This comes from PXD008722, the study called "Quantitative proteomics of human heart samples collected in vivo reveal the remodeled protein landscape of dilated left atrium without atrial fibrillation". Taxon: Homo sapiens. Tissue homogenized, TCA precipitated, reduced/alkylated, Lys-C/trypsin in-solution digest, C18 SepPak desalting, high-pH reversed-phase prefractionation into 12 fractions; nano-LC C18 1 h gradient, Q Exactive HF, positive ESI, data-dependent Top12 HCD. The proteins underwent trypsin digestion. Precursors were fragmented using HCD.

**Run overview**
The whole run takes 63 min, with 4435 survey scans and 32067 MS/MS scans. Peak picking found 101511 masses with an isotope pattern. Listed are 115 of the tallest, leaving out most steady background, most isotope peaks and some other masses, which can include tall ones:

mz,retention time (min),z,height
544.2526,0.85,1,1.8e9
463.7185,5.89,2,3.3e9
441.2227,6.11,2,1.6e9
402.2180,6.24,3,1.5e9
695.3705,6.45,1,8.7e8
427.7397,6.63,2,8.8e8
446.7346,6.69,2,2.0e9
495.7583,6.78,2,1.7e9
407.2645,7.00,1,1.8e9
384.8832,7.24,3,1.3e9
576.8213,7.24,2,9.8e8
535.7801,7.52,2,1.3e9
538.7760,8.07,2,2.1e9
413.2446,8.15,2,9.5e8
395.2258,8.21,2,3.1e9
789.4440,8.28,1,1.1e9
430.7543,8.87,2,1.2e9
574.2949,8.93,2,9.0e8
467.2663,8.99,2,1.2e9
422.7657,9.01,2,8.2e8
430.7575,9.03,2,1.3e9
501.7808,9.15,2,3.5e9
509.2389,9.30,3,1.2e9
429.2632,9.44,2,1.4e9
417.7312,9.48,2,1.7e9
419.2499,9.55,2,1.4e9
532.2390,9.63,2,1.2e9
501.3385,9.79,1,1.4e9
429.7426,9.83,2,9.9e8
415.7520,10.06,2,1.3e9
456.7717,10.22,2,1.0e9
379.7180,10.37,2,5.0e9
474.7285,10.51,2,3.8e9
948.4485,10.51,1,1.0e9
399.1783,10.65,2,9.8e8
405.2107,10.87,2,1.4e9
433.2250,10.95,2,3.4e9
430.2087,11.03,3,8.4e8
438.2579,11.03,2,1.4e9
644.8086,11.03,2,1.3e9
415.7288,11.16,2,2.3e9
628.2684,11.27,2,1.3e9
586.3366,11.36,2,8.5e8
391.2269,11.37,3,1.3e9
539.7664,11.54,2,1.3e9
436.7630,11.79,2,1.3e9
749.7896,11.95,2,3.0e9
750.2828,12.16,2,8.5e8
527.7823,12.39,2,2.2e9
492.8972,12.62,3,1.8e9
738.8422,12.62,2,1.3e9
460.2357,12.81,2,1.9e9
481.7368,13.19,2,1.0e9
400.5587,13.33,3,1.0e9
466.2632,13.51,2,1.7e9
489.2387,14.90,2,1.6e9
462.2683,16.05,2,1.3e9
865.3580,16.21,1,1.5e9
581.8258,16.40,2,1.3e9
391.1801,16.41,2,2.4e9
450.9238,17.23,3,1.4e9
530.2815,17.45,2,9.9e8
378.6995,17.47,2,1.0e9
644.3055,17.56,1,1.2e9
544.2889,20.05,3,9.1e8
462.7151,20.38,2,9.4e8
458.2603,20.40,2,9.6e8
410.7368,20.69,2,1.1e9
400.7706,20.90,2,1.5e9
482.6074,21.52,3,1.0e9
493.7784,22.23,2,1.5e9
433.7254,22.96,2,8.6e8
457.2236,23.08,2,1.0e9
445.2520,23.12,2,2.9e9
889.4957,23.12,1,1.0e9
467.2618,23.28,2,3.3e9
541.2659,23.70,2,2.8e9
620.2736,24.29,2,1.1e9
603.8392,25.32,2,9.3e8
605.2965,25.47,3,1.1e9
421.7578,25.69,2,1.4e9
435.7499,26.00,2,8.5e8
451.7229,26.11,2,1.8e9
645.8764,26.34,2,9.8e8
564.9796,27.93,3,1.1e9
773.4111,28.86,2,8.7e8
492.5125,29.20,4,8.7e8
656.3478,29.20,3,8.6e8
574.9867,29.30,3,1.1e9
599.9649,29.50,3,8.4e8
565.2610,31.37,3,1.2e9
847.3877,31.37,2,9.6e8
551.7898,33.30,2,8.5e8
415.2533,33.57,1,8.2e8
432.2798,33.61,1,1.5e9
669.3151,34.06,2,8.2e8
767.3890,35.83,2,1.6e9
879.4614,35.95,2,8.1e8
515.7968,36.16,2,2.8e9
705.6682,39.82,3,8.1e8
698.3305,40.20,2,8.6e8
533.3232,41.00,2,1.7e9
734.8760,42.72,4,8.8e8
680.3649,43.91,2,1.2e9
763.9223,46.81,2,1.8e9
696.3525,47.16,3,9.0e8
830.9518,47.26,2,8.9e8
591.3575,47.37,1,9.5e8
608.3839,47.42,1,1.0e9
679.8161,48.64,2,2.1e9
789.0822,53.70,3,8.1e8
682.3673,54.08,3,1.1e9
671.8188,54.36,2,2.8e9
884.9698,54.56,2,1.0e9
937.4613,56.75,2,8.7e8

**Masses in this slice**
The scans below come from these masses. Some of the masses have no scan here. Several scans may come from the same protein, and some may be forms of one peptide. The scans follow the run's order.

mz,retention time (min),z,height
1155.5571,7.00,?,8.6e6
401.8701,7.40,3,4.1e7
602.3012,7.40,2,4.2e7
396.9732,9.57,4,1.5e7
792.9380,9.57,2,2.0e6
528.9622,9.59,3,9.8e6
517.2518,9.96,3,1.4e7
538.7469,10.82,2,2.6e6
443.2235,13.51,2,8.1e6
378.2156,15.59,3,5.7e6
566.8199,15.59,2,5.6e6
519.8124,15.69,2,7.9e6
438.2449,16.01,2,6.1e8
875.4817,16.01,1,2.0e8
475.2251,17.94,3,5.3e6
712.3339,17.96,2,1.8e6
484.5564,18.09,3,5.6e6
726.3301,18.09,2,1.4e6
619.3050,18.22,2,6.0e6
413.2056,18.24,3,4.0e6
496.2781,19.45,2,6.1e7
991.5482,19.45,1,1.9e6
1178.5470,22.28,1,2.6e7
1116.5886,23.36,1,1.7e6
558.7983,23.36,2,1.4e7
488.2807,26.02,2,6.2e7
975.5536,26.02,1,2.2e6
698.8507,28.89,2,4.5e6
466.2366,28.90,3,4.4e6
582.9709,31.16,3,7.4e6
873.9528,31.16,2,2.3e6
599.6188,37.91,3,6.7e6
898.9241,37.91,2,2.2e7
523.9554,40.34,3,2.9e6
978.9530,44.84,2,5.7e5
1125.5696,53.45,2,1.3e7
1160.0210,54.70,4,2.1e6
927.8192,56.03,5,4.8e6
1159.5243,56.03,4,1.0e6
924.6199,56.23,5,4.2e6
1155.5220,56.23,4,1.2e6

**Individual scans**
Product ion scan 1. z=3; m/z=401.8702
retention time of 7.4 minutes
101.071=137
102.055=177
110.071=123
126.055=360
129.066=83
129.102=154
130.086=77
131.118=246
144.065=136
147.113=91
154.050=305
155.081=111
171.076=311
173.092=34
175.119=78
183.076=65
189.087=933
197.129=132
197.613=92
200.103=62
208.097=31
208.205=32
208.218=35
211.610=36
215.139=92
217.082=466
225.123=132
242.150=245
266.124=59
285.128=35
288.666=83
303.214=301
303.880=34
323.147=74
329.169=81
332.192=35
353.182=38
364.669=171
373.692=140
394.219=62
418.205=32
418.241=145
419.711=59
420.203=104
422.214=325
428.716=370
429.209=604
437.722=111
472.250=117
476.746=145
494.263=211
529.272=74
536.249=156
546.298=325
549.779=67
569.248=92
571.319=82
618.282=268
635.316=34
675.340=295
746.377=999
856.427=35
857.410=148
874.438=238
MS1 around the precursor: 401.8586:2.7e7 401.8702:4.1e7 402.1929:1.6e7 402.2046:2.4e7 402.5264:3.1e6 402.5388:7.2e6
Fragment annotation: 101.071 imm. Q; 102.055 imm. E; 129.102 y1-H2O; 130.086 y1-NH3; 147.113 y1; 189.087 a2; 200.103 int QA; 217.082 b2; 242.150 int IQ; 303.214 y2; 329.169 y5-H2O++; 373.692 y6++; 418.241 y3; 428.716 y7-H2O++; 429.209 y7-NH3++; 437.722 y7++; 494.263 y8++; 546.298 y4; 549.779 y9-H2O++; 675.340 y5; 746.377 y6; 856.427 y7-H2O; 857.410 y7-NH3; 874.438 y7
Best candidate: SEIQAEQDRK
Posterior probability: 0.99
Competing matches: none found
Source protein: MICOS complex subunit MIC60 (IMMT, Q16891)

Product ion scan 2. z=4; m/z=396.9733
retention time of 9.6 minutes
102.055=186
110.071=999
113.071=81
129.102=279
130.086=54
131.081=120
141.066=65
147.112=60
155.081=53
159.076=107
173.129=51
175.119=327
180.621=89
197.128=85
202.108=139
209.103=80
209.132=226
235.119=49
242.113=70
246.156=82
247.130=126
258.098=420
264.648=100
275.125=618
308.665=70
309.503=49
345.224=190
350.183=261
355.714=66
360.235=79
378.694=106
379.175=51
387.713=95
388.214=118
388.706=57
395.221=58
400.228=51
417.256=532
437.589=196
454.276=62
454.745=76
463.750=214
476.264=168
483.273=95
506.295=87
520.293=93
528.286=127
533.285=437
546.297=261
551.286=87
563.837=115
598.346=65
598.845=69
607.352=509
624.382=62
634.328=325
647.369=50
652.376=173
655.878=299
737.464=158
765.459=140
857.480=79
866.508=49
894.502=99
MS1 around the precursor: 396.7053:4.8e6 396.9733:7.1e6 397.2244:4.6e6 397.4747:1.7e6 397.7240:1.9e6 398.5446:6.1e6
Fragment annotation: 102.055 imm. E; 110.071 imm. H; 175.119 y1; 180.621 y3++; 209.132 y4++; 235.119 int HP; 247.130 a2; 264.648 y5-H2O++; 275.125 b2; 309.503 b8+++; 360.235 y3; 400.228 y4-NH3; 417.256 y4; 437.589 y12+++; 454.276 int PSIR; 454.745 b8-H2O++; 463.750 b8++; 483.273 y13+++; 520.293 b9++; 528.286 y5-H2O; 546.297 y5; 563.837 y10++; 598.346 y11-H2O++; 598.845 y11-NH3++; 607.352 y11++; 647.369 y12-NH3++; 652.376 int PSIRPT; 655.878 y12++; 857.480 y8
Best candidate: HHPSIRPTLEGGKR
Posterior probability: 0.99
Competing matches: none found
Source protein: Electron transfer flavoprotein-ubiquinone oxidoreductase, mitochondrial (ETFDH, Q16134)

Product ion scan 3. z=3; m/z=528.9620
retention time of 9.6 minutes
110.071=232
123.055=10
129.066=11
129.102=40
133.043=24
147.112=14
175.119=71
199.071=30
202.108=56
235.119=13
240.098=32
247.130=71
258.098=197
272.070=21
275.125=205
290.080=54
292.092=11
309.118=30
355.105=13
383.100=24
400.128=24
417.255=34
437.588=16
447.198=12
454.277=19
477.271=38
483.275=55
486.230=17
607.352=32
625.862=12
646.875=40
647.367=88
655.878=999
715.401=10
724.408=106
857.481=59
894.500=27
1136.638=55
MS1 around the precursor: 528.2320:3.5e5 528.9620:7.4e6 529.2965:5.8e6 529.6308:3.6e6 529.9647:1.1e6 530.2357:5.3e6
The same neutral mass as scan 2, in a different charge state and at about the same time. The peaks in common include that scan's b2, y1, y4, y8, y11++, y12++, y12+++ and y13+++.
Fragment annotation: 110.071 imm. H; 175.119 y1; 235.119 int HP; 247.130 a2; 275.125 b2; 417.255 y4; 437.588 y12+++; 454.277 int PSIR; 483.275 y13+++; 607.352 y11++; 646.875 y12-H2O++; 647.367 y12-NH3++; 655.878 y12++; 715.401 y13-H2O++; 724.408 y13++; 857.481 y8
Best candidate: HHPSIRPTLEGGKR
Posterior probability: 0.90
Competing matches: none found
Source protein: Electron transfer flavoprotein-ubiquinone oxidoreductase, mitochondrial (ETFDH, Q16134)

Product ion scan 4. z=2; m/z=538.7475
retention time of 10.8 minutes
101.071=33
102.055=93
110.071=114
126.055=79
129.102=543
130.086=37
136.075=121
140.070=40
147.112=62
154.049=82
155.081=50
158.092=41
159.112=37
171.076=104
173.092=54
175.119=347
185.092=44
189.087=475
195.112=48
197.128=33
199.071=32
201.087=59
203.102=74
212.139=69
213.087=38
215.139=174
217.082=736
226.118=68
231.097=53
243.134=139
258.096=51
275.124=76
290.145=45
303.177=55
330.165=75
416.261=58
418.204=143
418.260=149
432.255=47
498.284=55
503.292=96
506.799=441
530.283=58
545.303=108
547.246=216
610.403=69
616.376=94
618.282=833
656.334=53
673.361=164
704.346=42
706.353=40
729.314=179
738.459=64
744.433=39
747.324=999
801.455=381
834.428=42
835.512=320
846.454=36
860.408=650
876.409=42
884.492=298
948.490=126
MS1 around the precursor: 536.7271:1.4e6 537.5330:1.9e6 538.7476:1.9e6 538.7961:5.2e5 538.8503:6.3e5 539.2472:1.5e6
Fragment annotation: 101.071 imm. Q; 102.055 imm. E; 158.092 y1-NH3; 173.092 int Q[Deamidated]A-CO; 175.119 y1; 189.087 a2; 199.071 b2-H2O; 201.087 int Q[Deamidated]A; 215.139 int EI-CO; 217.082 b2; 243.134 int EI; 290.145 y2; 330.165 b3; 418.204 y3; 547.246 y4; 618.282 y5; 729.314 y6-H2O; 747.324 y6; 860.408 y7
Best candidate: SEIQ[Deamidated]AEQDR
Posterior probability: 0.99
Competing matches: none found
Source protein: MICOS complex subunit MIC60 (IMMT, Q16891)

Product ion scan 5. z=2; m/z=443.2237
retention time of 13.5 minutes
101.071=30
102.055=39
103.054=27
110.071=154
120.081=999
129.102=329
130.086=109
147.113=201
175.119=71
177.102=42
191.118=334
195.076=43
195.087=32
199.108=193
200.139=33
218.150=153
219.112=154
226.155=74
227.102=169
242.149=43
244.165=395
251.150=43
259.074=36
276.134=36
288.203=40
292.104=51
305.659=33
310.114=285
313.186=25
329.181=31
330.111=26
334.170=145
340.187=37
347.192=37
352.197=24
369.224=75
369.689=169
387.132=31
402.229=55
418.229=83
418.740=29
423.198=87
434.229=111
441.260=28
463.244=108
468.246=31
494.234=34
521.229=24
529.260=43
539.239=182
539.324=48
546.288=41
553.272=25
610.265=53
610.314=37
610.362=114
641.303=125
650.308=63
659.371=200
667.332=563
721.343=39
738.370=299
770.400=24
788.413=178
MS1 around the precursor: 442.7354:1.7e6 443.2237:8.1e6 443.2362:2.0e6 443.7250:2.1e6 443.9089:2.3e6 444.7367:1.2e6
Fragment annotation: 120.081 imm. F; 129.102 y1-H2O; 130.086 y1-NH3; 147.113 y1; 191.118 a2; 219.112 b2; 276.134 b3; 305.659 y4++; 334.170 y5++; 369.689 y6++; 423.198 b4; 463.244 y3; 521.229 int GFC[Carbamidomethyl]R; 610.314 y4; 650.308 y5-NH3; 667.332 y5; 721.343 y6-NH3; 738.370 y6
Best candidate: FAGFC[Carbamidomethyl]RK
Posterior probability: 0.98
Competing matches: none found
Source protein: N-acetyl-D-glucosamine kinase (NAGK, Q9UJ70)

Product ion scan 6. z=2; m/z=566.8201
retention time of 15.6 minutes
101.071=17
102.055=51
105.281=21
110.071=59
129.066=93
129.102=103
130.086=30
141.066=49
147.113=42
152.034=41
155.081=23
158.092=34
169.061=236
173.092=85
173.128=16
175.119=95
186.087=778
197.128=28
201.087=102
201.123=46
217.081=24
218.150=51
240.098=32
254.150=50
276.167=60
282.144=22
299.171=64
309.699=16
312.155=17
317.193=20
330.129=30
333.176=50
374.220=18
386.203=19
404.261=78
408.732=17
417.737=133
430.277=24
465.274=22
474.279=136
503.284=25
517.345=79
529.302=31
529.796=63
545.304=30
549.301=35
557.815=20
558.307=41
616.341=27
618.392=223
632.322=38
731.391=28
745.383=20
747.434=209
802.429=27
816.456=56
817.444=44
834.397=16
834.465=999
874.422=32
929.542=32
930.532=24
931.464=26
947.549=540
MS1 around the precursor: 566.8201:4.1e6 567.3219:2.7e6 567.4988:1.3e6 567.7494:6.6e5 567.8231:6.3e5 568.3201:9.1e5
Fragment annotation: 101.071 imm. Q; 102.055 imm. E; 158.092 a2; 169.061 b2-NH3; 173.128 int IS-CO; 175.119 y1; 186.087 b2; 201.123 int IS; 217.081 int SE; 276.167 y2; 282.144 b3-NH3; 299.171 b3; 309.699 y5++; 374.220 y6++; 386.203 b4; 404.261 y3; 408.732 y7-H2O++; 417.737 y7++; 465.274 y8-H2O++; 474.279 y8++; 517.345 y4; 529.302 y9-H2O++; 529.796 y9-NH3++; 557.815 parent-H2O++; 558.307 parent-NH3++; 618.392 y5; 747.434 y6; 816.456 y7-H2O; 817.444 y7-NH3; 834.465 y7; 929.542 y8-H2O; 930.532 y8-NH3; 947.549 y8
Best candidate: GQISETLKTR
Posterior probability: 0.99
Competing matches: none found
Source protein: Hexokinase-1 (HK1, P19367)
Probable co-eluting peptide: EQEEADIAAR [z=2] - 317.193 y3; 430.277 y4; 545.304 y5; 616.341 y6; 745.383 y7; 874.422 y8

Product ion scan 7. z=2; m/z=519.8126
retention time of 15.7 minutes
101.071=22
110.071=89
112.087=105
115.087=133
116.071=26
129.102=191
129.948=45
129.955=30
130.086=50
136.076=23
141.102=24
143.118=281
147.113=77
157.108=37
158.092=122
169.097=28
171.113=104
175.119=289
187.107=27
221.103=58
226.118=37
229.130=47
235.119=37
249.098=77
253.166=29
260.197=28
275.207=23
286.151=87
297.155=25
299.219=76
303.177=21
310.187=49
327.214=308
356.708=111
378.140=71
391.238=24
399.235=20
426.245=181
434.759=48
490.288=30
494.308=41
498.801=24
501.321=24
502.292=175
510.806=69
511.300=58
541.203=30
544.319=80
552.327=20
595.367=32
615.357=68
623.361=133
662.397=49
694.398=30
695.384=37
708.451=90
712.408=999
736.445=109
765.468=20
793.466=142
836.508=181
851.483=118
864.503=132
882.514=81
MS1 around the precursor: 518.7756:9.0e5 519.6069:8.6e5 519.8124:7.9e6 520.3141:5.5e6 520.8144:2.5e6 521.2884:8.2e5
Fragment annotation: 112.087 imm. R-NH3; 141.102 int PA-CO; 143.118 a2; 157.108 y1-H2O; 158.092 y1-NH3; 169.097 int PA; 171.113 b2; 175.119 y1; 226.118 int PAG; 229.130 y2-NH3; 286.151 y3-NH3; 297.155 int PAGA; 299.219 a3; 303.177 y3; 310.187 b3-NH3; 327.214 b3; 356.708 y8++; 399.235 y4-NH3; 426.245 y9-NH3++; 434.759 y9++; 510.806 parent-H2O++; 511.300 parent-NH3++; 544.319 y6; 552.327 b6; 595.367 a7; 615.357 y7; 623.361 b7; 695.384 y8-NH3; 708.451 a8; 712.408 y8; 736.445 b8; 765.468 a9; 793.466 b9; 836.508 a10; 851.483 y9-NH3; 864.503 b10
Best candidate: GIRPAGALGAR
Posterior probability: 0.99
Competing matches: none found
Source protein: Protoporphyrinogen oxidase (PPOX, P50336)

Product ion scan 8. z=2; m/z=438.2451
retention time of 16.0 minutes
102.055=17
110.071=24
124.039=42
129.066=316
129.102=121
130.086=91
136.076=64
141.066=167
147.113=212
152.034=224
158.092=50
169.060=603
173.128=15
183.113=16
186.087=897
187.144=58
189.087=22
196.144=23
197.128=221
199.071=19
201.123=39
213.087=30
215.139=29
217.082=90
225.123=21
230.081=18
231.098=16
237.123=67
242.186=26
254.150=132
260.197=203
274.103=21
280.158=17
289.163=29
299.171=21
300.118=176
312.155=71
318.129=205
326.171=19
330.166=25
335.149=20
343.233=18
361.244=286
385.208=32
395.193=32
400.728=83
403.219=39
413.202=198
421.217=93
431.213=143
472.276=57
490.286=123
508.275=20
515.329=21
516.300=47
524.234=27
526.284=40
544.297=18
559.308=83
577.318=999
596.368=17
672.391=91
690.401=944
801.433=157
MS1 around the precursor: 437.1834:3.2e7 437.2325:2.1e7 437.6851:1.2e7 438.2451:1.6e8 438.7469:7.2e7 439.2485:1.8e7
Compared with scan 6, this peptide measures about 257.15 Da lighter. Shared peaks include that scan's b2 and b3. Moved by the same mass: scan 6's y3 to 147.113 (y1 here), y4 to 260.197 (y2 here), y5 to 361.244 (y3 here), y6 to 490.286 (y4 here), y7 to 577.318 (y5 here).
Fragment annotation: 102.055 imm. E; 129.102 y1-H2O; 130.086 y1-NH3; 147.113 y1; 158.092 a2; 169.060 b2-NH3; 173.128 int IS-CO; 183.113 int IS-H2O; 186.087 b2; 187.144 int TL-CO; 189.087 int SE-CO; 197.128 int TL-H2O; 199.071 int SE-H2O; 201.123 int IS; 213.087 int ET-H2O; 215.139 int TL; 217.082 int SE; 231.098 int ET; 242.186 y2-H2O; 260.197 y2; 280.158 y5-H2O++; 289.163 y5++; 299.171 b3; 300.118 int SET-H2O; 312.155 int ISE-H2O; 318.129 int SET; 330.166 int ISE; 343.233 y3-H2O; 361.244 y3; 400.728 y7-H2O++; 431.213 int ISET; 472.276 y4-H2O; 490.286 y4; 559.308 y5-H2O; 577.318 y5; 672.391 y6-H2O; 690.401 y6; 801.433 y7-NH3
Best candidate: GQISETLK
Posterior probability: 0.99
Competing matches: none found
Source protein: Hexokinase-1 (HK1, P19367)

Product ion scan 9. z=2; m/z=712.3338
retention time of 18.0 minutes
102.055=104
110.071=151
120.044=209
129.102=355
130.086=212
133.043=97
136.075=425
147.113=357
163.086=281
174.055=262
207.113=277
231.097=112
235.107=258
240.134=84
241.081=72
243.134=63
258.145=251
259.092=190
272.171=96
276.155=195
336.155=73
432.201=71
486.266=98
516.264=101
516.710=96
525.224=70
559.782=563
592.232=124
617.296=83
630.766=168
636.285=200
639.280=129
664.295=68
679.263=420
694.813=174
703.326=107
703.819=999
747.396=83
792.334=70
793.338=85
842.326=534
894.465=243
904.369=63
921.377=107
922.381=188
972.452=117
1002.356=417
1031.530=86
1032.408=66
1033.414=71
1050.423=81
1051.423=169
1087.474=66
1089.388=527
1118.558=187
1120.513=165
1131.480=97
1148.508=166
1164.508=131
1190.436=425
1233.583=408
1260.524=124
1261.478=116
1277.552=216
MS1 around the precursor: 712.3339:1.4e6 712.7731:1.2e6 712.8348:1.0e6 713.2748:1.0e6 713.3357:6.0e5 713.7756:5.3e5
Fragment annotation: 102.055 imm. E; 110.071 imm. H; 129.102 y1-H2O; 130.086 y1-NH3; 147.113 y1; 163.086 a1; 258.145 y2-H2O; 276.155 y2; 516.264 y8++; 516.710 b8-NH3++; 525.224 b8++; 559.782 y9++; 617.296 y10++; 630.766 b10-NH3++; 639.280 b10++; 703.326 parent-H2O++; 703.819 parent-NH3++; 747.396 y6; 894.465 y7; 1031.530 y8; 1032.408 b8-NH3; 1033.414 b8-NH3 iso1; 1118.558 y9; 1120.513 a9; 1131.480 b9-NH3; 1148.508 b9; 1233.583 y10; 1260.524 b10-NH3; 1277.552 b10
Best candidate: W[Trp->Kynurenin]DSHFRESVEK
Posterior probability: 0.90
Competing matches: none found
Source protein: MICOS complex subunit MIC60 (IMMT, Q16891)

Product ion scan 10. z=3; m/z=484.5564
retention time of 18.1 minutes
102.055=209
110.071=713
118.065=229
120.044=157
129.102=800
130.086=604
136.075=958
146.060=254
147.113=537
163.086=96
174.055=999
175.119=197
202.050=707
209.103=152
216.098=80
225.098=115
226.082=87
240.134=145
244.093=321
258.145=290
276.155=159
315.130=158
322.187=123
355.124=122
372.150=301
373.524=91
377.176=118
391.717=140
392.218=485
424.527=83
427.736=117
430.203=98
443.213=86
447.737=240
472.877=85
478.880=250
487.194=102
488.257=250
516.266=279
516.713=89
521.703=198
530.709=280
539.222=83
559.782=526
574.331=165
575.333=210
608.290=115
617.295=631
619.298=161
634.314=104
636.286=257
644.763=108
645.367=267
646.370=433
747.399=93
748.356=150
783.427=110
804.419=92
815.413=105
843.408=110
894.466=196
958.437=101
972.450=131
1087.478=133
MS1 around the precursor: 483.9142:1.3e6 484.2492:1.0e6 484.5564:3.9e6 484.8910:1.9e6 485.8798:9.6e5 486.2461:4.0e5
Against scan 9, the neutral mass is about 27.99 Da heavier. Shared peaks include that scan's y1, y2, y6, y7, y8++, y9++ and y10++. Shifted by that mass, divided by the ion's charge: scan 9's b8++ to 539.222.
Fragment annotation: 102.055 imm. E; 110.071 imm. H; 129.102 y1-H2O; 130.086 y1-NH3; 147.113 y1; 258.145 y2-H2O; 276.155 y2; 373.524 y9+++; 447.737 y7++; 478.880 parent-NH3+++; 487.194 b7-NH3++; 516.266 y8++; 530.709 b8-NH3++; 539.222 b8++; 559.782 y9++; 608.290 y10-H2O++; 617.295 y10++; 644.763 b10-NH3++; 747.399 y6; 894.466 y7
Best candidate: W[Dioxidation]DSHFRESVEK
Posterior probability: 0.90
Competing matches: none found
Source protein: MICOS complex subunit MIC60 (IMMT, Q16891)

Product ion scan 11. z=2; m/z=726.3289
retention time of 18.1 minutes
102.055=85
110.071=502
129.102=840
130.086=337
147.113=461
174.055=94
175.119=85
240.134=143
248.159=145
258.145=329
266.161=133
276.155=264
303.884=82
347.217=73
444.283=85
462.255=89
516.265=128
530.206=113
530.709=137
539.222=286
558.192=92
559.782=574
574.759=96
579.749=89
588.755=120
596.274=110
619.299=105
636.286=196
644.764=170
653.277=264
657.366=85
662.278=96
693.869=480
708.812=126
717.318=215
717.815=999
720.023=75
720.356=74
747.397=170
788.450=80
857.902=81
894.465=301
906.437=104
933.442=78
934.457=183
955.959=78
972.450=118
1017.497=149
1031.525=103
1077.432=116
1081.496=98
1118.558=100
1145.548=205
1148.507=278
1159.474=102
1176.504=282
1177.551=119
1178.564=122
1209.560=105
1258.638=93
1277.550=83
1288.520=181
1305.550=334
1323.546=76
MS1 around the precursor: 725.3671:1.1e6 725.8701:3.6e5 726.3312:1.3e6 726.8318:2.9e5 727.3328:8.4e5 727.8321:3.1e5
Same neutral mass as scan 10, at another charge and at about the same time. The peaks in common include that scan's b8++, y1, y2, y6, y7, y8++ and y9++.
Fragment annotation: 102.055 imm. E; 110.071 imm. H; 129.102 y1-H2O; 130.086 y1-NH3; 147.113 y1; 258.145 y2-H2O; 276.155 y2; 462.255 y4; 516.265 y8++; 530.709 b8-NH3++; 539.222 b8++; 558.192 b4; 559.782 y9++; 579.749 b9-H2O++; 588.755 b9++; 644.764 b10-NH3++; 653.277 b10++; 717.318 parent-H2O++; 717.815 parent-NH3++; 747.397 y6; 894.465 y7; 1031.525 y8; 1077.432 b8; 1118.558 y9; 1148.507 a9; 1159.474 b9-NH3; 1176.504 b9; 1277.550 a10; 1288.520 b10-NH3; 1305.550 b10
Best candidate: W[Dioxidation]DSHFRESVEK
Posterior probability: 0.90
Competing matches: none found
Source protein: MICOS complex subunit MIC60 (IMMT, Q16891)

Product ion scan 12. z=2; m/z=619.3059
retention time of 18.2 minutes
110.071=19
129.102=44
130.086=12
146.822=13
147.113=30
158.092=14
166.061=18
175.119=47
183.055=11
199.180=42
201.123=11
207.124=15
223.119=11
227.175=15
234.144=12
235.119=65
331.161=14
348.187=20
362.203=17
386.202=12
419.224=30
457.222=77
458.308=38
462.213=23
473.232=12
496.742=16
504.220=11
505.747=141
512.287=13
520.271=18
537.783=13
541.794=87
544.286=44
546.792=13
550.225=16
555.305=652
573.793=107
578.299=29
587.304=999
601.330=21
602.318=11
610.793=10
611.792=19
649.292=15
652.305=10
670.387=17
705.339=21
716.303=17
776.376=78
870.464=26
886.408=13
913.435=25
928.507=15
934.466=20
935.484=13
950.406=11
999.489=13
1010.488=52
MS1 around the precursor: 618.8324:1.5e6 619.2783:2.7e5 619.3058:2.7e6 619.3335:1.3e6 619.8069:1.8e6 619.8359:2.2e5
Fragment annotation: 158.092 y1-NH3; 175.119 y1; 458.308 y4; 504.220 b4; 587.304 parent-CH4SO++; 610.793 parent-NH3++; 670.387 y6-CH4SO; 716.303 b6-CH4SO; 870.464 y8-CH4SO; 886.408 b8-CH4SO; 934.466 y8; 950.406 b8; 999.489 b9-CH4SO
Best candidate: M[Oxidation]RAEM[Oxidation]ELGLR
Posterior probability: 0.90
Competing matches: none found
Source protein: Hexokinase-1 (HK1, P19367)

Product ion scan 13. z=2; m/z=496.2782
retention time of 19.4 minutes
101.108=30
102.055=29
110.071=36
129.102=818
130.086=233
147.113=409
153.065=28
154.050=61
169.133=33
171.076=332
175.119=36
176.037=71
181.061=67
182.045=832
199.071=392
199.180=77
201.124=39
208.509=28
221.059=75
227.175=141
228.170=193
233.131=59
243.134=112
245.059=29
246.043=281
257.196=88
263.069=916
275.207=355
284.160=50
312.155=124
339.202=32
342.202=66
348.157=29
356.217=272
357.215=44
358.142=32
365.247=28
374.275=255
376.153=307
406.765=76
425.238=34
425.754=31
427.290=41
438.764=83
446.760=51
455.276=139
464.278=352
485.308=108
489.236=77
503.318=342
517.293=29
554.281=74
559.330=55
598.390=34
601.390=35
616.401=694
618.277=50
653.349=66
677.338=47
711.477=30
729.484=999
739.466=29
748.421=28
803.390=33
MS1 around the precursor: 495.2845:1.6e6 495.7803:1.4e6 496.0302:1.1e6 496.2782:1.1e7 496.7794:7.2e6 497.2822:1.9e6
Fragment annotation: 101.108 imm. K; 102.055 imm. E; 129.102 y1-H2O; 130.086 y1-NH3; 147.113 y1; 199.071 b2-CH4SO; 199.180 int LL-CO; 227.175 int LL; 228.170 int VK; 243.134 int LE; 245.059 b2-H2O; 257.196 y2-H2O; 263.069 b2; 275.207 y2; 312.155 b3-CH4SO; 339.202 int EVK-H2O; 342.202 int LEV; 348.157 a3; 356.217 int LLE; 357.215 int EVK; 358.142 b3-H2O; 365.247 y6++; 374.275 y3; 376.153 b3; 406.765 y7-CH4SO++; 425.238 b4-CH4SO; 438.764 y7++; 464.278 parent-CH4SO++; 485.308 y4-H2O; 489.236 b4; 503.318 y4; 554.281 b5-CH4SO; 598.390 y5-H2O; 616.401 y5; 618.277 b5; 653.349 b6-CH4SO; 711.477 y6-H2O; 729.484 y6
Best candidate: DM[Oxidation]LLEVKK
Posterior probability: 0.99
Competing matches: none found
Source protein: Hexokinase-1 (HK1, P19367)

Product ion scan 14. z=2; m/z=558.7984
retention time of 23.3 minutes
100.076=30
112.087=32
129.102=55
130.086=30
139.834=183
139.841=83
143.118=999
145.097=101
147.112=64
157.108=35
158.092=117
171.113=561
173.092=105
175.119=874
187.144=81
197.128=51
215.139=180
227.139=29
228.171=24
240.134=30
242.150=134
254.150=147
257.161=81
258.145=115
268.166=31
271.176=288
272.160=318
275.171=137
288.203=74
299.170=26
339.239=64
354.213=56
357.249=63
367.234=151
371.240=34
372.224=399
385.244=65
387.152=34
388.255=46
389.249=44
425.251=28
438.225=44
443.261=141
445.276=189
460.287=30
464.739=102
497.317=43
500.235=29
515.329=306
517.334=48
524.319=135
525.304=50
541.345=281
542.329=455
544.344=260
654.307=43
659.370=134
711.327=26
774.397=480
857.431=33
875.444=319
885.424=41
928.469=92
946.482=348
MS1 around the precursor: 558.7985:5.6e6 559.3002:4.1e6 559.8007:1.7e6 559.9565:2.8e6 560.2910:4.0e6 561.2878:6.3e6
Fragment annotation: 129.102 y1-H2O; 130.086 y1-NH3; 143.118 a2; 145.097 int AT-CO; 147.112 y1; 171.113 b2; 173.092 int AT; 242.150 b3; 257.161 y2-H2O; 258.145 y2-NH3; 275.171 y2; 299.170 int GIQ; 387.152 int N[Deamidated]DVG; 388.255 y3; 438.225 y8++; 445.276 y4; 464.739 y9-H2O++; 544.344 y5; 654.307 b7-H2O; 659.370 y6; 711.327 b8-H2O; 774.397 y7; 857.431 y8-H2O; 875.444 y8; 928.469 y9-H2O; 946.482 y9
Best candidate: GIATN[Deamidated]DVGIQK
Posterior probability: 0.99
Competing matches: none found
Source protein: Electron transfer flavoprotein-ubiquinone oxidoreductase, mitochondrial (ETFDH, Q16134)

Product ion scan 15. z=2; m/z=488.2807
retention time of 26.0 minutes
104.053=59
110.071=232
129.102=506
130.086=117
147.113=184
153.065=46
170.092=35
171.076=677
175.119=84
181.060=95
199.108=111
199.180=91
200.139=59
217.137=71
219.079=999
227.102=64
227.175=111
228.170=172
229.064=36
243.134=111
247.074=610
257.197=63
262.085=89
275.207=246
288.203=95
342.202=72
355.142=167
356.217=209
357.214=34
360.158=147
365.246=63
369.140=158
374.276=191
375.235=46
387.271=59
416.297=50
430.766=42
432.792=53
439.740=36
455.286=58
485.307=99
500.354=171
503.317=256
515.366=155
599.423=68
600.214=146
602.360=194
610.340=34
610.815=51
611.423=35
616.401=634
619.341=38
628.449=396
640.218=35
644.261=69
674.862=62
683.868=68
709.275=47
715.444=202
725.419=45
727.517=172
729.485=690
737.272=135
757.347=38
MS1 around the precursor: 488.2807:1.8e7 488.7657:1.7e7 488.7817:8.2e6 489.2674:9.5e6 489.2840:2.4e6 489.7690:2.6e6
Compared with scan 13, this peptide measures about 16.00 Da lighter. The peaks in common include that scan's y1, y2, y3, y4, y5, y6 and y6++. Moved by the same mass, divided by the ion's charge: that scan's b2 to 247.074, b3 to 360.158, y7++ to 430.766.
Fragment annotation: 104.053 imm. M; 129.102 y1-H2O; 130.086 y1-NH3; 147.113 y1; 199.180 int LL-CO; 219.079 a2; 227.175 int LL; 228.170 int VK; 229.064 b2-H2O; 243.134 int LE; 247.074 b2; 257.197 y2-H2O; 275.207 y2; 342.202 int LEV; 356.217 int LLE; 357.214 int EVK; 360.158 b3; 365.246 y6++; 374.276 y3; 430.766 y7++; 455.286 int LLEV; 485.307 y4-H2O; 503.317 y4; 616.401 y5; 729.485 y6
Best candidate: DMLLEVKK
Posterior probability: 0.99
Competing matches: none found
Source protein: Hexokinase-1 (HK1, P19367)

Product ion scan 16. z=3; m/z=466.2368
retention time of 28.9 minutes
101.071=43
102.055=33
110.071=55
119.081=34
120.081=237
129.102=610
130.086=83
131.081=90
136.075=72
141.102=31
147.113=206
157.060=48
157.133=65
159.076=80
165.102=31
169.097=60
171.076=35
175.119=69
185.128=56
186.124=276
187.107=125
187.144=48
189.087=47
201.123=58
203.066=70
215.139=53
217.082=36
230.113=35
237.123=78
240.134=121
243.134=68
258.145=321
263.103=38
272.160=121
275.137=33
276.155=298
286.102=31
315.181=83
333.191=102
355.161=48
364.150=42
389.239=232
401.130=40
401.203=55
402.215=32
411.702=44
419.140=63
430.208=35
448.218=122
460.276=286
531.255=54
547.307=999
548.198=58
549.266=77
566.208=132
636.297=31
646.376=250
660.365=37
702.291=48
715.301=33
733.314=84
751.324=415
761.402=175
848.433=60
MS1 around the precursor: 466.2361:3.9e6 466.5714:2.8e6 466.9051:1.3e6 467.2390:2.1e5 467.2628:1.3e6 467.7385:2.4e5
Fragment annotation: 102.055 imm. E; 120.081 imm. F; 129.102 y1-H2O; 130.086 y1-NH3; 131.081 int SA-CO; 147.113 y1; 157.133 int AI-CO; 159.076 int SA; 169.097 b2-NH3; 171.076 int TS-H2O; 185.128 int AI; 186.124 b2; 187.107 int VS; 189.087 int TS; 203.066 int SD; 215.139 int IE-CO; 217.082 int N[Deamidated]T; 243.134 int IE; 258.145 y2-H2O; 263.103 int FN[Deamidated]; 272.160 int SAI; 275.137 b5++; 276.155 y2; 315.181 b3-H2O; 333.191 b3; 364.150 int FN[Deamidated]T; 389.239 y3; 401.203 int SAIE; 419.140 int N[Deamidated]TSD; 430.208 b4-H2O; 448.218 b4; 460.276 y4; 531.255 b5-H2O; 547.307 y5; 549.266 b5; 636.297 b6; 646.376 y6; 733.314 b7-H2O; 751.324 b7; 761.402 y7; 848.433 y8
Best candidate: GKFN[Deamidated]TSDVSAIEK
Posterior probability: 0.99
Competing matches: none found
Source protein: Hexokinase-1 (HK1, P19367)

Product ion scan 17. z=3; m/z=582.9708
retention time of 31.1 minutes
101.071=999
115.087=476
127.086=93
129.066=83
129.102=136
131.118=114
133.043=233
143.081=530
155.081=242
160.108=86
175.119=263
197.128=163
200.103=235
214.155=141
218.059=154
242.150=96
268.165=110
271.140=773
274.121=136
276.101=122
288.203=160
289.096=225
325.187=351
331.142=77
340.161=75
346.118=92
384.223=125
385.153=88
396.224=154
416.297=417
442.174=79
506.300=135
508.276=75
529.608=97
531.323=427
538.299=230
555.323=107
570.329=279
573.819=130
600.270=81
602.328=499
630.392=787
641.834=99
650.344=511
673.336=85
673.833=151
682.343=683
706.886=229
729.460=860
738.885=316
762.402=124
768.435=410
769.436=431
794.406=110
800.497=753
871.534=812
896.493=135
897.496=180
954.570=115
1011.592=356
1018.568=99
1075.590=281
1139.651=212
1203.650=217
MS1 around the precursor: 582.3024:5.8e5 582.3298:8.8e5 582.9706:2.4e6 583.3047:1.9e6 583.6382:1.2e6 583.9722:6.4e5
Fragment annotation: 101.071 imm. Q; 115.087 a2; 129.066 int GA; 133.043 imm. C(cam); 143.081 b2; 175.119 y1; 200.103 int AQ; 214.155 int QL-CO; 218.059 int C[Carbamidomethyl]G; 242.150 int QL; 271.140 b3; 274.121 int LC[Carbamidomethyl]; 276.101 int AGM[Oxidation]; 288.203 y2; 289.096 int C[Carbamidomethyl]GA; 331.142 int LC[Carbamidomethyl]G; 346.118 int C[Carbamidomethyl]GAG; 384.223 b4; 416.297 y3; 506.300 y10-CH4SO++; 531.323 y4; 538.299 y10++; 570.329 y12-CH4SO++; 573.819 y11++; 602.328 y12++; 630.392 y5; 650.344 y13-CH4SO++; 673.336 y13-H2O++; 673.833 y13-NH3++; 682.343 y13++; 706.886 y14-CH4SO++; 729.460 y6; 738.885 y14++; 794.406 y15-NH3++; 800.497 y7; 871.534 y8; 954.570 y9-CH4SO; 1011.592 y10-CH4SO; 1018.568 y9; 1075.590 y10; 1139.651 y12-CH4SO; 1203.650 y12
Best candidate: AAQLC[Carbamidomethyl]GAGM[Oxidation]AAVVDKIR
Posterior probability: 0.99
Competing matches: none found
Source protein: Hexokinase-1 (HK1, P19367)

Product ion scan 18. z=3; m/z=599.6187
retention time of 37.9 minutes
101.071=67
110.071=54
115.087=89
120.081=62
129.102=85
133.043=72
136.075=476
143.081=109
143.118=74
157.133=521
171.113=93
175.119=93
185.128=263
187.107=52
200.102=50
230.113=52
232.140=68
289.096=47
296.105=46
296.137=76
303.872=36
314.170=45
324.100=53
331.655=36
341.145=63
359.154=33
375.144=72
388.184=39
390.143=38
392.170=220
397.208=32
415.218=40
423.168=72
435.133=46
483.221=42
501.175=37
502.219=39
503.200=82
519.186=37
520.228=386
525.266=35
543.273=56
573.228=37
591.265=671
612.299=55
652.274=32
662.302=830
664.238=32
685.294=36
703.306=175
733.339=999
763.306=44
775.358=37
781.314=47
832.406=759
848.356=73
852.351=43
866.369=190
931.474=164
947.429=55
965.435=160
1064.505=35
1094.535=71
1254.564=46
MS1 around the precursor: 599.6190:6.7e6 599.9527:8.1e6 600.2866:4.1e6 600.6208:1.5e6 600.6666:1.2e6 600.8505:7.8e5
Fragment annotation: 101.071 imm. Q; 115.087 int AA-CO; 133.043 imm. C(cam); 136.075 imm. Y; 143.081 int AA; 143.118 int VA-CO; 157.133 a2; 171.113 int VA; 175.119 y1; 185.128 b2; 200.102 int AQ; 230.113 int TQ; 232.140 y2; 289.096 int QC[Carbamidomethyl]; 296.105 int C[Carbamidomethyl]Y-CO; 296.137 y5++; 314.170 b3; 324.100 int C[Carbamidomethyl]Y; 331.655 y6++; 341.145 int ETQ-H2O; 359.154 int ETQ; 375.144 y3-NH3; 390.143 int TQC[Carbamidomethyl]; 392.170 y3; 397.208 b4-H2O; 415.218 b4; 423.168 int C[Carbamidomethyl]YV; 502.219 y4-H2O; 503.200 y4-NH3; 519.186 int ETQC[Carbamidomethyl]; 520.228 y4; 525.266 b5-H2O; 543.273 b5; 591.265 y5; 662.302 y6; 685.294 b6-H2O; 703.306 b6; 733.339 y7; 832.406 y8; 848.356 b7-H2O; 866.369 b7; 931.474 y9; 947.429 b8-H2O; 965.435 b8; 1064.505 b9; 1094.535 y10; 1254.564 y11
Best candidate: AIETQC[Carbamidomethyl]YVVAAAQC[Carbamidomethyl]GR
Posterior probability: 0.99
Competing matches: none found
Source protein: Deaminated glutathione amidase (NIT1, Q86X76)

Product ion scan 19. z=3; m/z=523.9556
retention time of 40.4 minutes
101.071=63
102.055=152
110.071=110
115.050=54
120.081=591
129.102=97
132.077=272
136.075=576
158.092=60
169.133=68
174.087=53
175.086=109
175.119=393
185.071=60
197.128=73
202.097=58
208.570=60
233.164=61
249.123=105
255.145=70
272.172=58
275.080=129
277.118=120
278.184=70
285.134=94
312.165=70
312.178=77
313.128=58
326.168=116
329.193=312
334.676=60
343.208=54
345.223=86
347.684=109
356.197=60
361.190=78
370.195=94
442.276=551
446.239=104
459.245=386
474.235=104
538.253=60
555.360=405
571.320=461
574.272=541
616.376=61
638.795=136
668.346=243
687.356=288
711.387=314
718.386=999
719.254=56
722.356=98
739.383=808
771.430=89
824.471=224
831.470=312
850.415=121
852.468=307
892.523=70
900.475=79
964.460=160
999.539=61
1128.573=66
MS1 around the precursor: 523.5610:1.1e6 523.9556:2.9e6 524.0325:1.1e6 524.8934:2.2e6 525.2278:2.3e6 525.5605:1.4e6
Fragment annotation: 102.055 imm. E; 120.081 imm. F; 158.092 y1-NH3; 175.119 y1; 249.123 int FE-CO; 255.145 y2-NH3; 272.172 y2; 277.118 int FE; 312.165 y3-NH3; 329.193 y3; 334.676 b7++; 343.208 b3; 361.190 b8-H2O++; 370.195 b8++; 442.276 y4; 571.320 y5; 668.346 b7; 711.387 a8; 718.386 y6; 722.356 b8-NH3; 739.383 b8; 824.471 a9; 831.470 y7; 852.468 b9; 999.539 b10; 1128.573 b11
Best candidate: SVRGPNGAIFELGPR
Posterior probability: 0.99
Competing matches: none found
Source protein: Protoporphyrinogen oxidase (PPOX, P50336)

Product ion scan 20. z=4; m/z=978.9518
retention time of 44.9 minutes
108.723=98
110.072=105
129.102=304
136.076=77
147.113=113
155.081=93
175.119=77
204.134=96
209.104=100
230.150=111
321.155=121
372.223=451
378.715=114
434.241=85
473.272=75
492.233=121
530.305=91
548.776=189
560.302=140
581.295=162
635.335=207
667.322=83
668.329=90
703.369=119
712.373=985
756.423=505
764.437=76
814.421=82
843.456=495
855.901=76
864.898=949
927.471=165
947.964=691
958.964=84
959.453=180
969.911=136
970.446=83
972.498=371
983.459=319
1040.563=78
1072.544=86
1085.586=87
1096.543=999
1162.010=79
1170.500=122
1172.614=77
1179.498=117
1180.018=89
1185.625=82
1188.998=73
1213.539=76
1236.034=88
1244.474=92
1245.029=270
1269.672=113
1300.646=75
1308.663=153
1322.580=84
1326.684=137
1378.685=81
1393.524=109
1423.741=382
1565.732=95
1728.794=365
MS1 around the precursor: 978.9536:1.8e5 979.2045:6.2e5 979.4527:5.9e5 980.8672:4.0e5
Fragment annotation: 110.072 imm. H; 129.102 y1-H2O; 147.113 y1; 155.081 int PG; 204.134 y2; 230.150 b2; 372.223 y4; 378.715 y8++; 473.272 y5; 492.233 b8++; 548.776 b9++; 560.302 y6; 581.295 int PGPSLE; 635.335 y13++; 703.369 y15-H2O++; 712.373 y15++; 756.423 y8; 843.456 y9; 972.498 y10; 983.459 b8; 1085.586 y11; 1096.543 b9; 1170.500 b21-H2O++; 1172.614 y12; 1236.034 b22-H2O++; 1245.029 b22++; 1269.672 y13; 1322.580 y26-H2O++; 1326.684 y14; 1378.685 b12; 1423.741 y15
Best candidate: KTHLC[Carbamidomethyl]DVEIPGQGPM[Oxidation]C[Carbamidomethyl]ESNSTMPGPSLESPVSTPAGK as its M+1 isotope
Posterior probability: 0.60
Competing matches: KTHLC[Carbamidomethyl]DVEIPGQGPMC[Carbamidomethyl]ESNSTM[Oxidation]PGPSLESPVSTPAGK as its M+1 isotope (0.20); KTHLC[Carbamidomethyl]DVEIP[Oxidation]GQGPMC[Carbamidomethyl]ESNSTMPGPSLESPVSTPAGK as its M+1 isotope (0.10)
Source protein: Deaminated glutathione amidase (NIT1, Q86X76)

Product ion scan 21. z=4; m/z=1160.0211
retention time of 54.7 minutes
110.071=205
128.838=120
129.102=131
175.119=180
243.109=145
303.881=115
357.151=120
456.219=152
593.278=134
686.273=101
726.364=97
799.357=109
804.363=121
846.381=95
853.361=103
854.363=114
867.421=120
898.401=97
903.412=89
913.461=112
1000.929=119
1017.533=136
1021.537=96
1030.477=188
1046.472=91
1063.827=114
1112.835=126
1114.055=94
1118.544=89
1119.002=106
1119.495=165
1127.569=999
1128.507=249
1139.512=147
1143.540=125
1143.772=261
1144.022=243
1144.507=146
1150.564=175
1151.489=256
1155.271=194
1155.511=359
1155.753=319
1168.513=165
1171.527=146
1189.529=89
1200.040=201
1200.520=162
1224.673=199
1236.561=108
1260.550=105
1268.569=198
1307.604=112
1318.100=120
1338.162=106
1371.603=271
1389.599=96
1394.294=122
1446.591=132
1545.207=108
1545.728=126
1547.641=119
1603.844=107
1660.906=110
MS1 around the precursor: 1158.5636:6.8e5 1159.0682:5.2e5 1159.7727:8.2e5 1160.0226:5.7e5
Fragment annotation: 110.071 imm. H; 175.119 y1; 243.109 b2; 357.151 b3; 456.219 b4; 593.278 b5; 726.364 y5; 804.363 y13++; 853.361 b7; 854.363 b7 iso1; 898.401 y7; 1000.929 b17++; 1063.827 y28+++; 1119.002 b19++; 1119.495 y19-NH3++; 1151.489 b10-NH3; 1155.271 parent-NH3++++; 1155.511 b31+++; 1168.513 b10; 1171.527 y9; 1200.040 y21++; 1236.561 y10-CH4SO; 1268.569 y22++; 1307.604 y11-CH4SO; 1318.100 y23++; 1371.603 y11; 1446.591 b12; 1547.641 b13
Best candidate: NQNVHMESEVYDTPENIVHGSGSQLFDHVAEC[Carbamidomethyl]LGDFM[Oxidation]EKR as its M+2 isotope
Posterior probability: 0.85
Competing matches: none found
Source protein: Hexokinase-1 (HK1, P19367)

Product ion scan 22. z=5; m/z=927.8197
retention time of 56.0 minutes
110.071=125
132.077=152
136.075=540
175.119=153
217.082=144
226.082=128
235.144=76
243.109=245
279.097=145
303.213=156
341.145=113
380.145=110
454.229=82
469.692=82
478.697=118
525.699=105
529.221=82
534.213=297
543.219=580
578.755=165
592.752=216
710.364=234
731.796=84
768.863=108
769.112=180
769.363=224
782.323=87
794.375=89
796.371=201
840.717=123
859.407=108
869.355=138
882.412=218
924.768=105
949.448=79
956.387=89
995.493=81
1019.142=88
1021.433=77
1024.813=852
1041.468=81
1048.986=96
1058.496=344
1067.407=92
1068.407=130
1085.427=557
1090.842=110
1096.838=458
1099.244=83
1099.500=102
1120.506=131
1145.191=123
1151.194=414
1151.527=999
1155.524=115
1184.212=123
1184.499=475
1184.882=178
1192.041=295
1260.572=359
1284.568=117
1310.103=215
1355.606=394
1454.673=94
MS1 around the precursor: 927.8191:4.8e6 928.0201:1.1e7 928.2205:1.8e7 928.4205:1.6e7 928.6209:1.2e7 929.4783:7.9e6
Fragment annotation: 110.071 imm. H; 136.075 imm. Y; 175.119 y1; 217.082 int ES; 226.082 b2-NH3; 243.109 b2; 279.097 int YD; 303.213 y2; 341.145 int PEN; 380.145 int YDT; 454.229 int PENI; 469.692 b8-H2O++; 478.697 b8++; 534.213 b9-H2O++; 543.219 b9++; 592.752 b10++; 710.364 y5; 731.796 b12++; 782.323 b13++; 796.371 y13++; 840.717 y22+++; 869.355 b7; 882.412 y7; 949.448 y25+++; 956.387 b8; 995.493 y8; 1021.433 b9-CH4SO; 1024.813 y27+++; 1058.496 y28+++; 1068.407 b9-NH3; 1085.427 b9; 1096.838 y29+++; 1120.506 b10-CH4SO; 1151.194 y30+++; 1151.527 y30+++ iso1; 1155.524 y9; 1184.212 y31+++; 1184.499 b10; 1192.041 y21++; 1260.572 y22++; 1284.568 y10; 1310.103 y23++; 1355.606 y11; 1454.673 y12
Best candidate: NQNVHM[Oxidation]ESEVYDTPENIVHGSGSQLFDHVAEC[Carbamidomethyl]LGDFMEKR
Posterior probability: 0.99
Competing matches: none found
Source protein: Hexokinase-1 (HK1, P19367)

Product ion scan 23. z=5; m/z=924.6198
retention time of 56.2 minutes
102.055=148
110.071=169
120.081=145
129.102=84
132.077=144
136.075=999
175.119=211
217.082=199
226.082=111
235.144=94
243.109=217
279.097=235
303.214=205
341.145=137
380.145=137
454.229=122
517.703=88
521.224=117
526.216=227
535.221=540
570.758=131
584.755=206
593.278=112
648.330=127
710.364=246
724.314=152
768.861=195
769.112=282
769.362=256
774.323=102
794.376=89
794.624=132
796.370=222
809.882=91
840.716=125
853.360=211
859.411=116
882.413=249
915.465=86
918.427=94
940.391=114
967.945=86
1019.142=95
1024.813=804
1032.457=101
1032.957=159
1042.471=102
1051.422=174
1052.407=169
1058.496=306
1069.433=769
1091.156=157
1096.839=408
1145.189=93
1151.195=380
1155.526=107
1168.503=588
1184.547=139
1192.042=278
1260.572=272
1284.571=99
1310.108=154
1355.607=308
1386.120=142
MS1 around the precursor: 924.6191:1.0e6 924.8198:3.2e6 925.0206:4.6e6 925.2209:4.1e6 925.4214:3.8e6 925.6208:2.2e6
Compared with scan 22, this peptide measures about 16.00 Da lighter. The peaks in common include that scan's y21++, y22++, y22+++, y23++, y27+++, y28+++, y29+++ and y30+++. Moved by the same mass, divided by the ion's charge: that scan's b7 to 853.360, b8 to 940.391, b9 to 1069.433, b9++ to 535.221, b10 to 1168.503.
Fragment annotation: 102.055 imm. E; 110.071 imm. H; 120.081 imm. F; 136.075 imm. Y; 175.119 y1; 217.082 int ES; 226.082 b2-NH3; 243.109 b2; 279.097 int YD; 303.214 y2; 341.145 int PEN; 380.145 int YDT; 454.229 int PENI; 526.216 b9-H2O++; 535.221 b9++; 584.755 b10++; 593.278 b5; 710.364 y5; 724.314 b6; 774.323 b13++; 796.370 y13++; 840.716 y22+++; 853.360 b7; 882.413 y7; 940.391 b8; 1024.813 y27+++; 1051.422 b9-H2O; 1052.407 b9-NH3; 1058.496 y28+++; 1069.433 b9; 1096.839 y29+++; 1151.195 y30+++; 1155.526 y9; 1168.503 b10; 1192.042 y21++; 1260.572 y22++; 1284.571 y10; 1310.108 y23++; 1355.607 y11
Best candidate: NQNVHMESEVYDTPENIVHGSGSQLFDHVAEC[Carbamidomethyl]LGDFMEKR
Posterior probability: 0.99
Competing matches: none found
Source protein: Hexokinase-1 (HK1, P19367)

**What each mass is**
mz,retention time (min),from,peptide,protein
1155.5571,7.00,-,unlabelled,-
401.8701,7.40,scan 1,SEIQAEQDRK,IMMT
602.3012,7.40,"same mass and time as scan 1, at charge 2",SEIQAEQDRK,IMMT
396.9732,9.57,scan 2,HHPSIRPTLEGGKR,ETFDH
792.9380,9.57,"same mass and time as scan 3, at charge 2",HHPSIRPTLEGGKR,ETFDH
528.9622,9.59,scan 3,HHPSIRPTLEGGKR,ETFDH
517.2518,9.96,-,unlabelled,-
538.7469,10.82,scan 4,SEIQ[Deamidated]AEQDR,IMMT
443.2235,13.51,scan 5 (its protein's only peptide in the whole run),FAGFC[Carbamidomethyl]RK,NAGK (rests on one peptide)
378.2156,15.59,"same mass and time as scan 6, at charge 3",GQISETLKTR,HK1
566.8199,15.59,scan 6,GQISETLKTR,HK1
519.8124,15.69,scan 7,GIRPAGALGAR,PPOX
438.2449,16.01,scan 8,GQISETLK,HK1
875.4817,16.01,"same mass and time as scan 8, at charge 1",GQISETLK,HK1
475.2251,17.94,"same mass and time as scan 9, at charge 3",W[Trp->Kynurenin]DSHFRESVEK,IMMT
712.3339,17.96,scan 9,W[Trp->Kynurenin]DSHFRESVEK,IMMT
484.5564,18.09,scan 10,W[Dioxidation]DSHFRESVEK,IMMT
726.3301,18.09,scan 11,W[Dioxidation]DSHFRESVEK,IMMT
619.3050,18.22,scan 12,M[Oxidation]RAEM[Oxidation]ELGLR,HK1
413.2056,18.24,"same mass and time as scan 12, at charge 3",M[Oxidation]RAEM[Oxidation]ELGLR,HK1
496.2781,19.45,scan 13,DM[Oxidation]LLEVKK,HK1
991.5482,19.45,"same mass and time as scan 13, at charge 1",DM[Oxidation]LLEVKK,HK1
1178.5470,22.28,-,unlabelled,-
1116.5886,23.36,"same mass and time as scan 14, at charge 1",GIATN[Deamidated]DVGIQK,ETFDH
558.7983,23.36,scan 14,GIATN[Deamidated]DVGIQK,ETFDH
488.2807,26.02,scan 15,DMLLEVKK,HK1
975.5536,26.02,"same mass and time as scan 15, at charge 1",DMLLEVKK,HK1
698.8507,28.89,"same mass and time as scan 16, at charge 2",GKFN[Deamidated]TSDVSAIEK,HK1
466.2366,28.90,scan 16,GKFN[Deamidated]TSDVSAIEK,HK1
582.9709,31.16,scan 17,AAQLC[Carbamidomethyl]GAGM[Oxidation]AAVVDKIR,HK1
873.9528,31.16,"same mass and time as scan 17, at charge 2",AAQLC[Carbamidomethyl]GAGM[Oxidation]AAVVDKIR,HK1
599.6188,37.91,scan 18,AIETQC[Carbamidomethyl]YVVAAAQC[Carbamidomethyl]GR,NIT1
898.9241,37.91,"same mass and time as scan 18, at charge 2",AIETQC[Carbamidomethyl]YVVAAAQC[Carbamidomethyl]GR,NIT1
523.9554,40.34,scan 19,SVRGPNGAIFELGPR,PPOX
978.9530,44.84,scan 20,KTHLC[Carbamidomethyl]DVEIPGQGPM[Oxidation]C[Carbamidomethyl]ESNSTMPGPSLESPVSTPAGK as its M+1 isotope (site uncertain),NIT1
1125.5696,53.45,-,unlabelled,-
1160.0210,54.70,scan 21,NQNVHMESEVYDTPENIVHGSGSQLFDHVAEC[Carbamidomethyl]LGDFM[Oxidation]EKR as its M+2 isotope,HK1
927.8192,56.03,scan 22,NQNVHM[Oxidation]ESEVYDTPENIVHGSGSQLFDHVAEC[Carbamidomethyl]LGDFMEKR,HK1
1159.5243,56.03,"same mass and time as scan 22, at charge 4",NQNVHM[Oxidation]ESEVYDTPENIVHGSGSQLFDHVAEC[Carbamidomethyl]LGDFMEKR,HK1
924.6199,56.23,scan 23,NQNVHMESEVYDTPENIVHGSGSQLFDHVAEC[Carbamidomethyl]LGDFMEKR,HK1
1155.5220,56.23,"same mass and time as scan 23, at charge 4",NQNVHMESEVYDTPENIVHGSGSQLFDHVAEC[Carbamidomethyl]LGDFMEKR,HK1

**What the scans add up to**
- Scans 1, 4, 9, 10 and 11: 3 peptides of MICOS complex subunit MIC60 (IMMT, Q16891). These scans cover residues 67-77 and 458-467 of its 758 residues.
- Scans 2, 3 and 14: 2 peptides of Electron transfer flavoprotein-ubiquinone oxidoreductase, mitochondrial (ETFDH, Q16134). These scans cover residues 213-223 and 345-358 of its 617 residues.
- Scans 6, 8, 12, 13, 15, 16, 17, 21, 22 and 23: 7 peptides of Hexokinase-1 (HK1, P19367). These scans cover residues 102-141, 332-344, 482-489, 491-500, 770-779 and 830-846 of its 917 residues.
- Scans 7 and 19: 2 peptides of Protoporphyrinogen oxidase (PPOX, P50336). These scans cover residues 45-70 of its 477 residues.
- Scans 18 and 20: 2 peptides of Deaminated glutathione amidase (NIT1, Q86X76). These scans cover residues 161-197 and 246-261 of its 327 residues.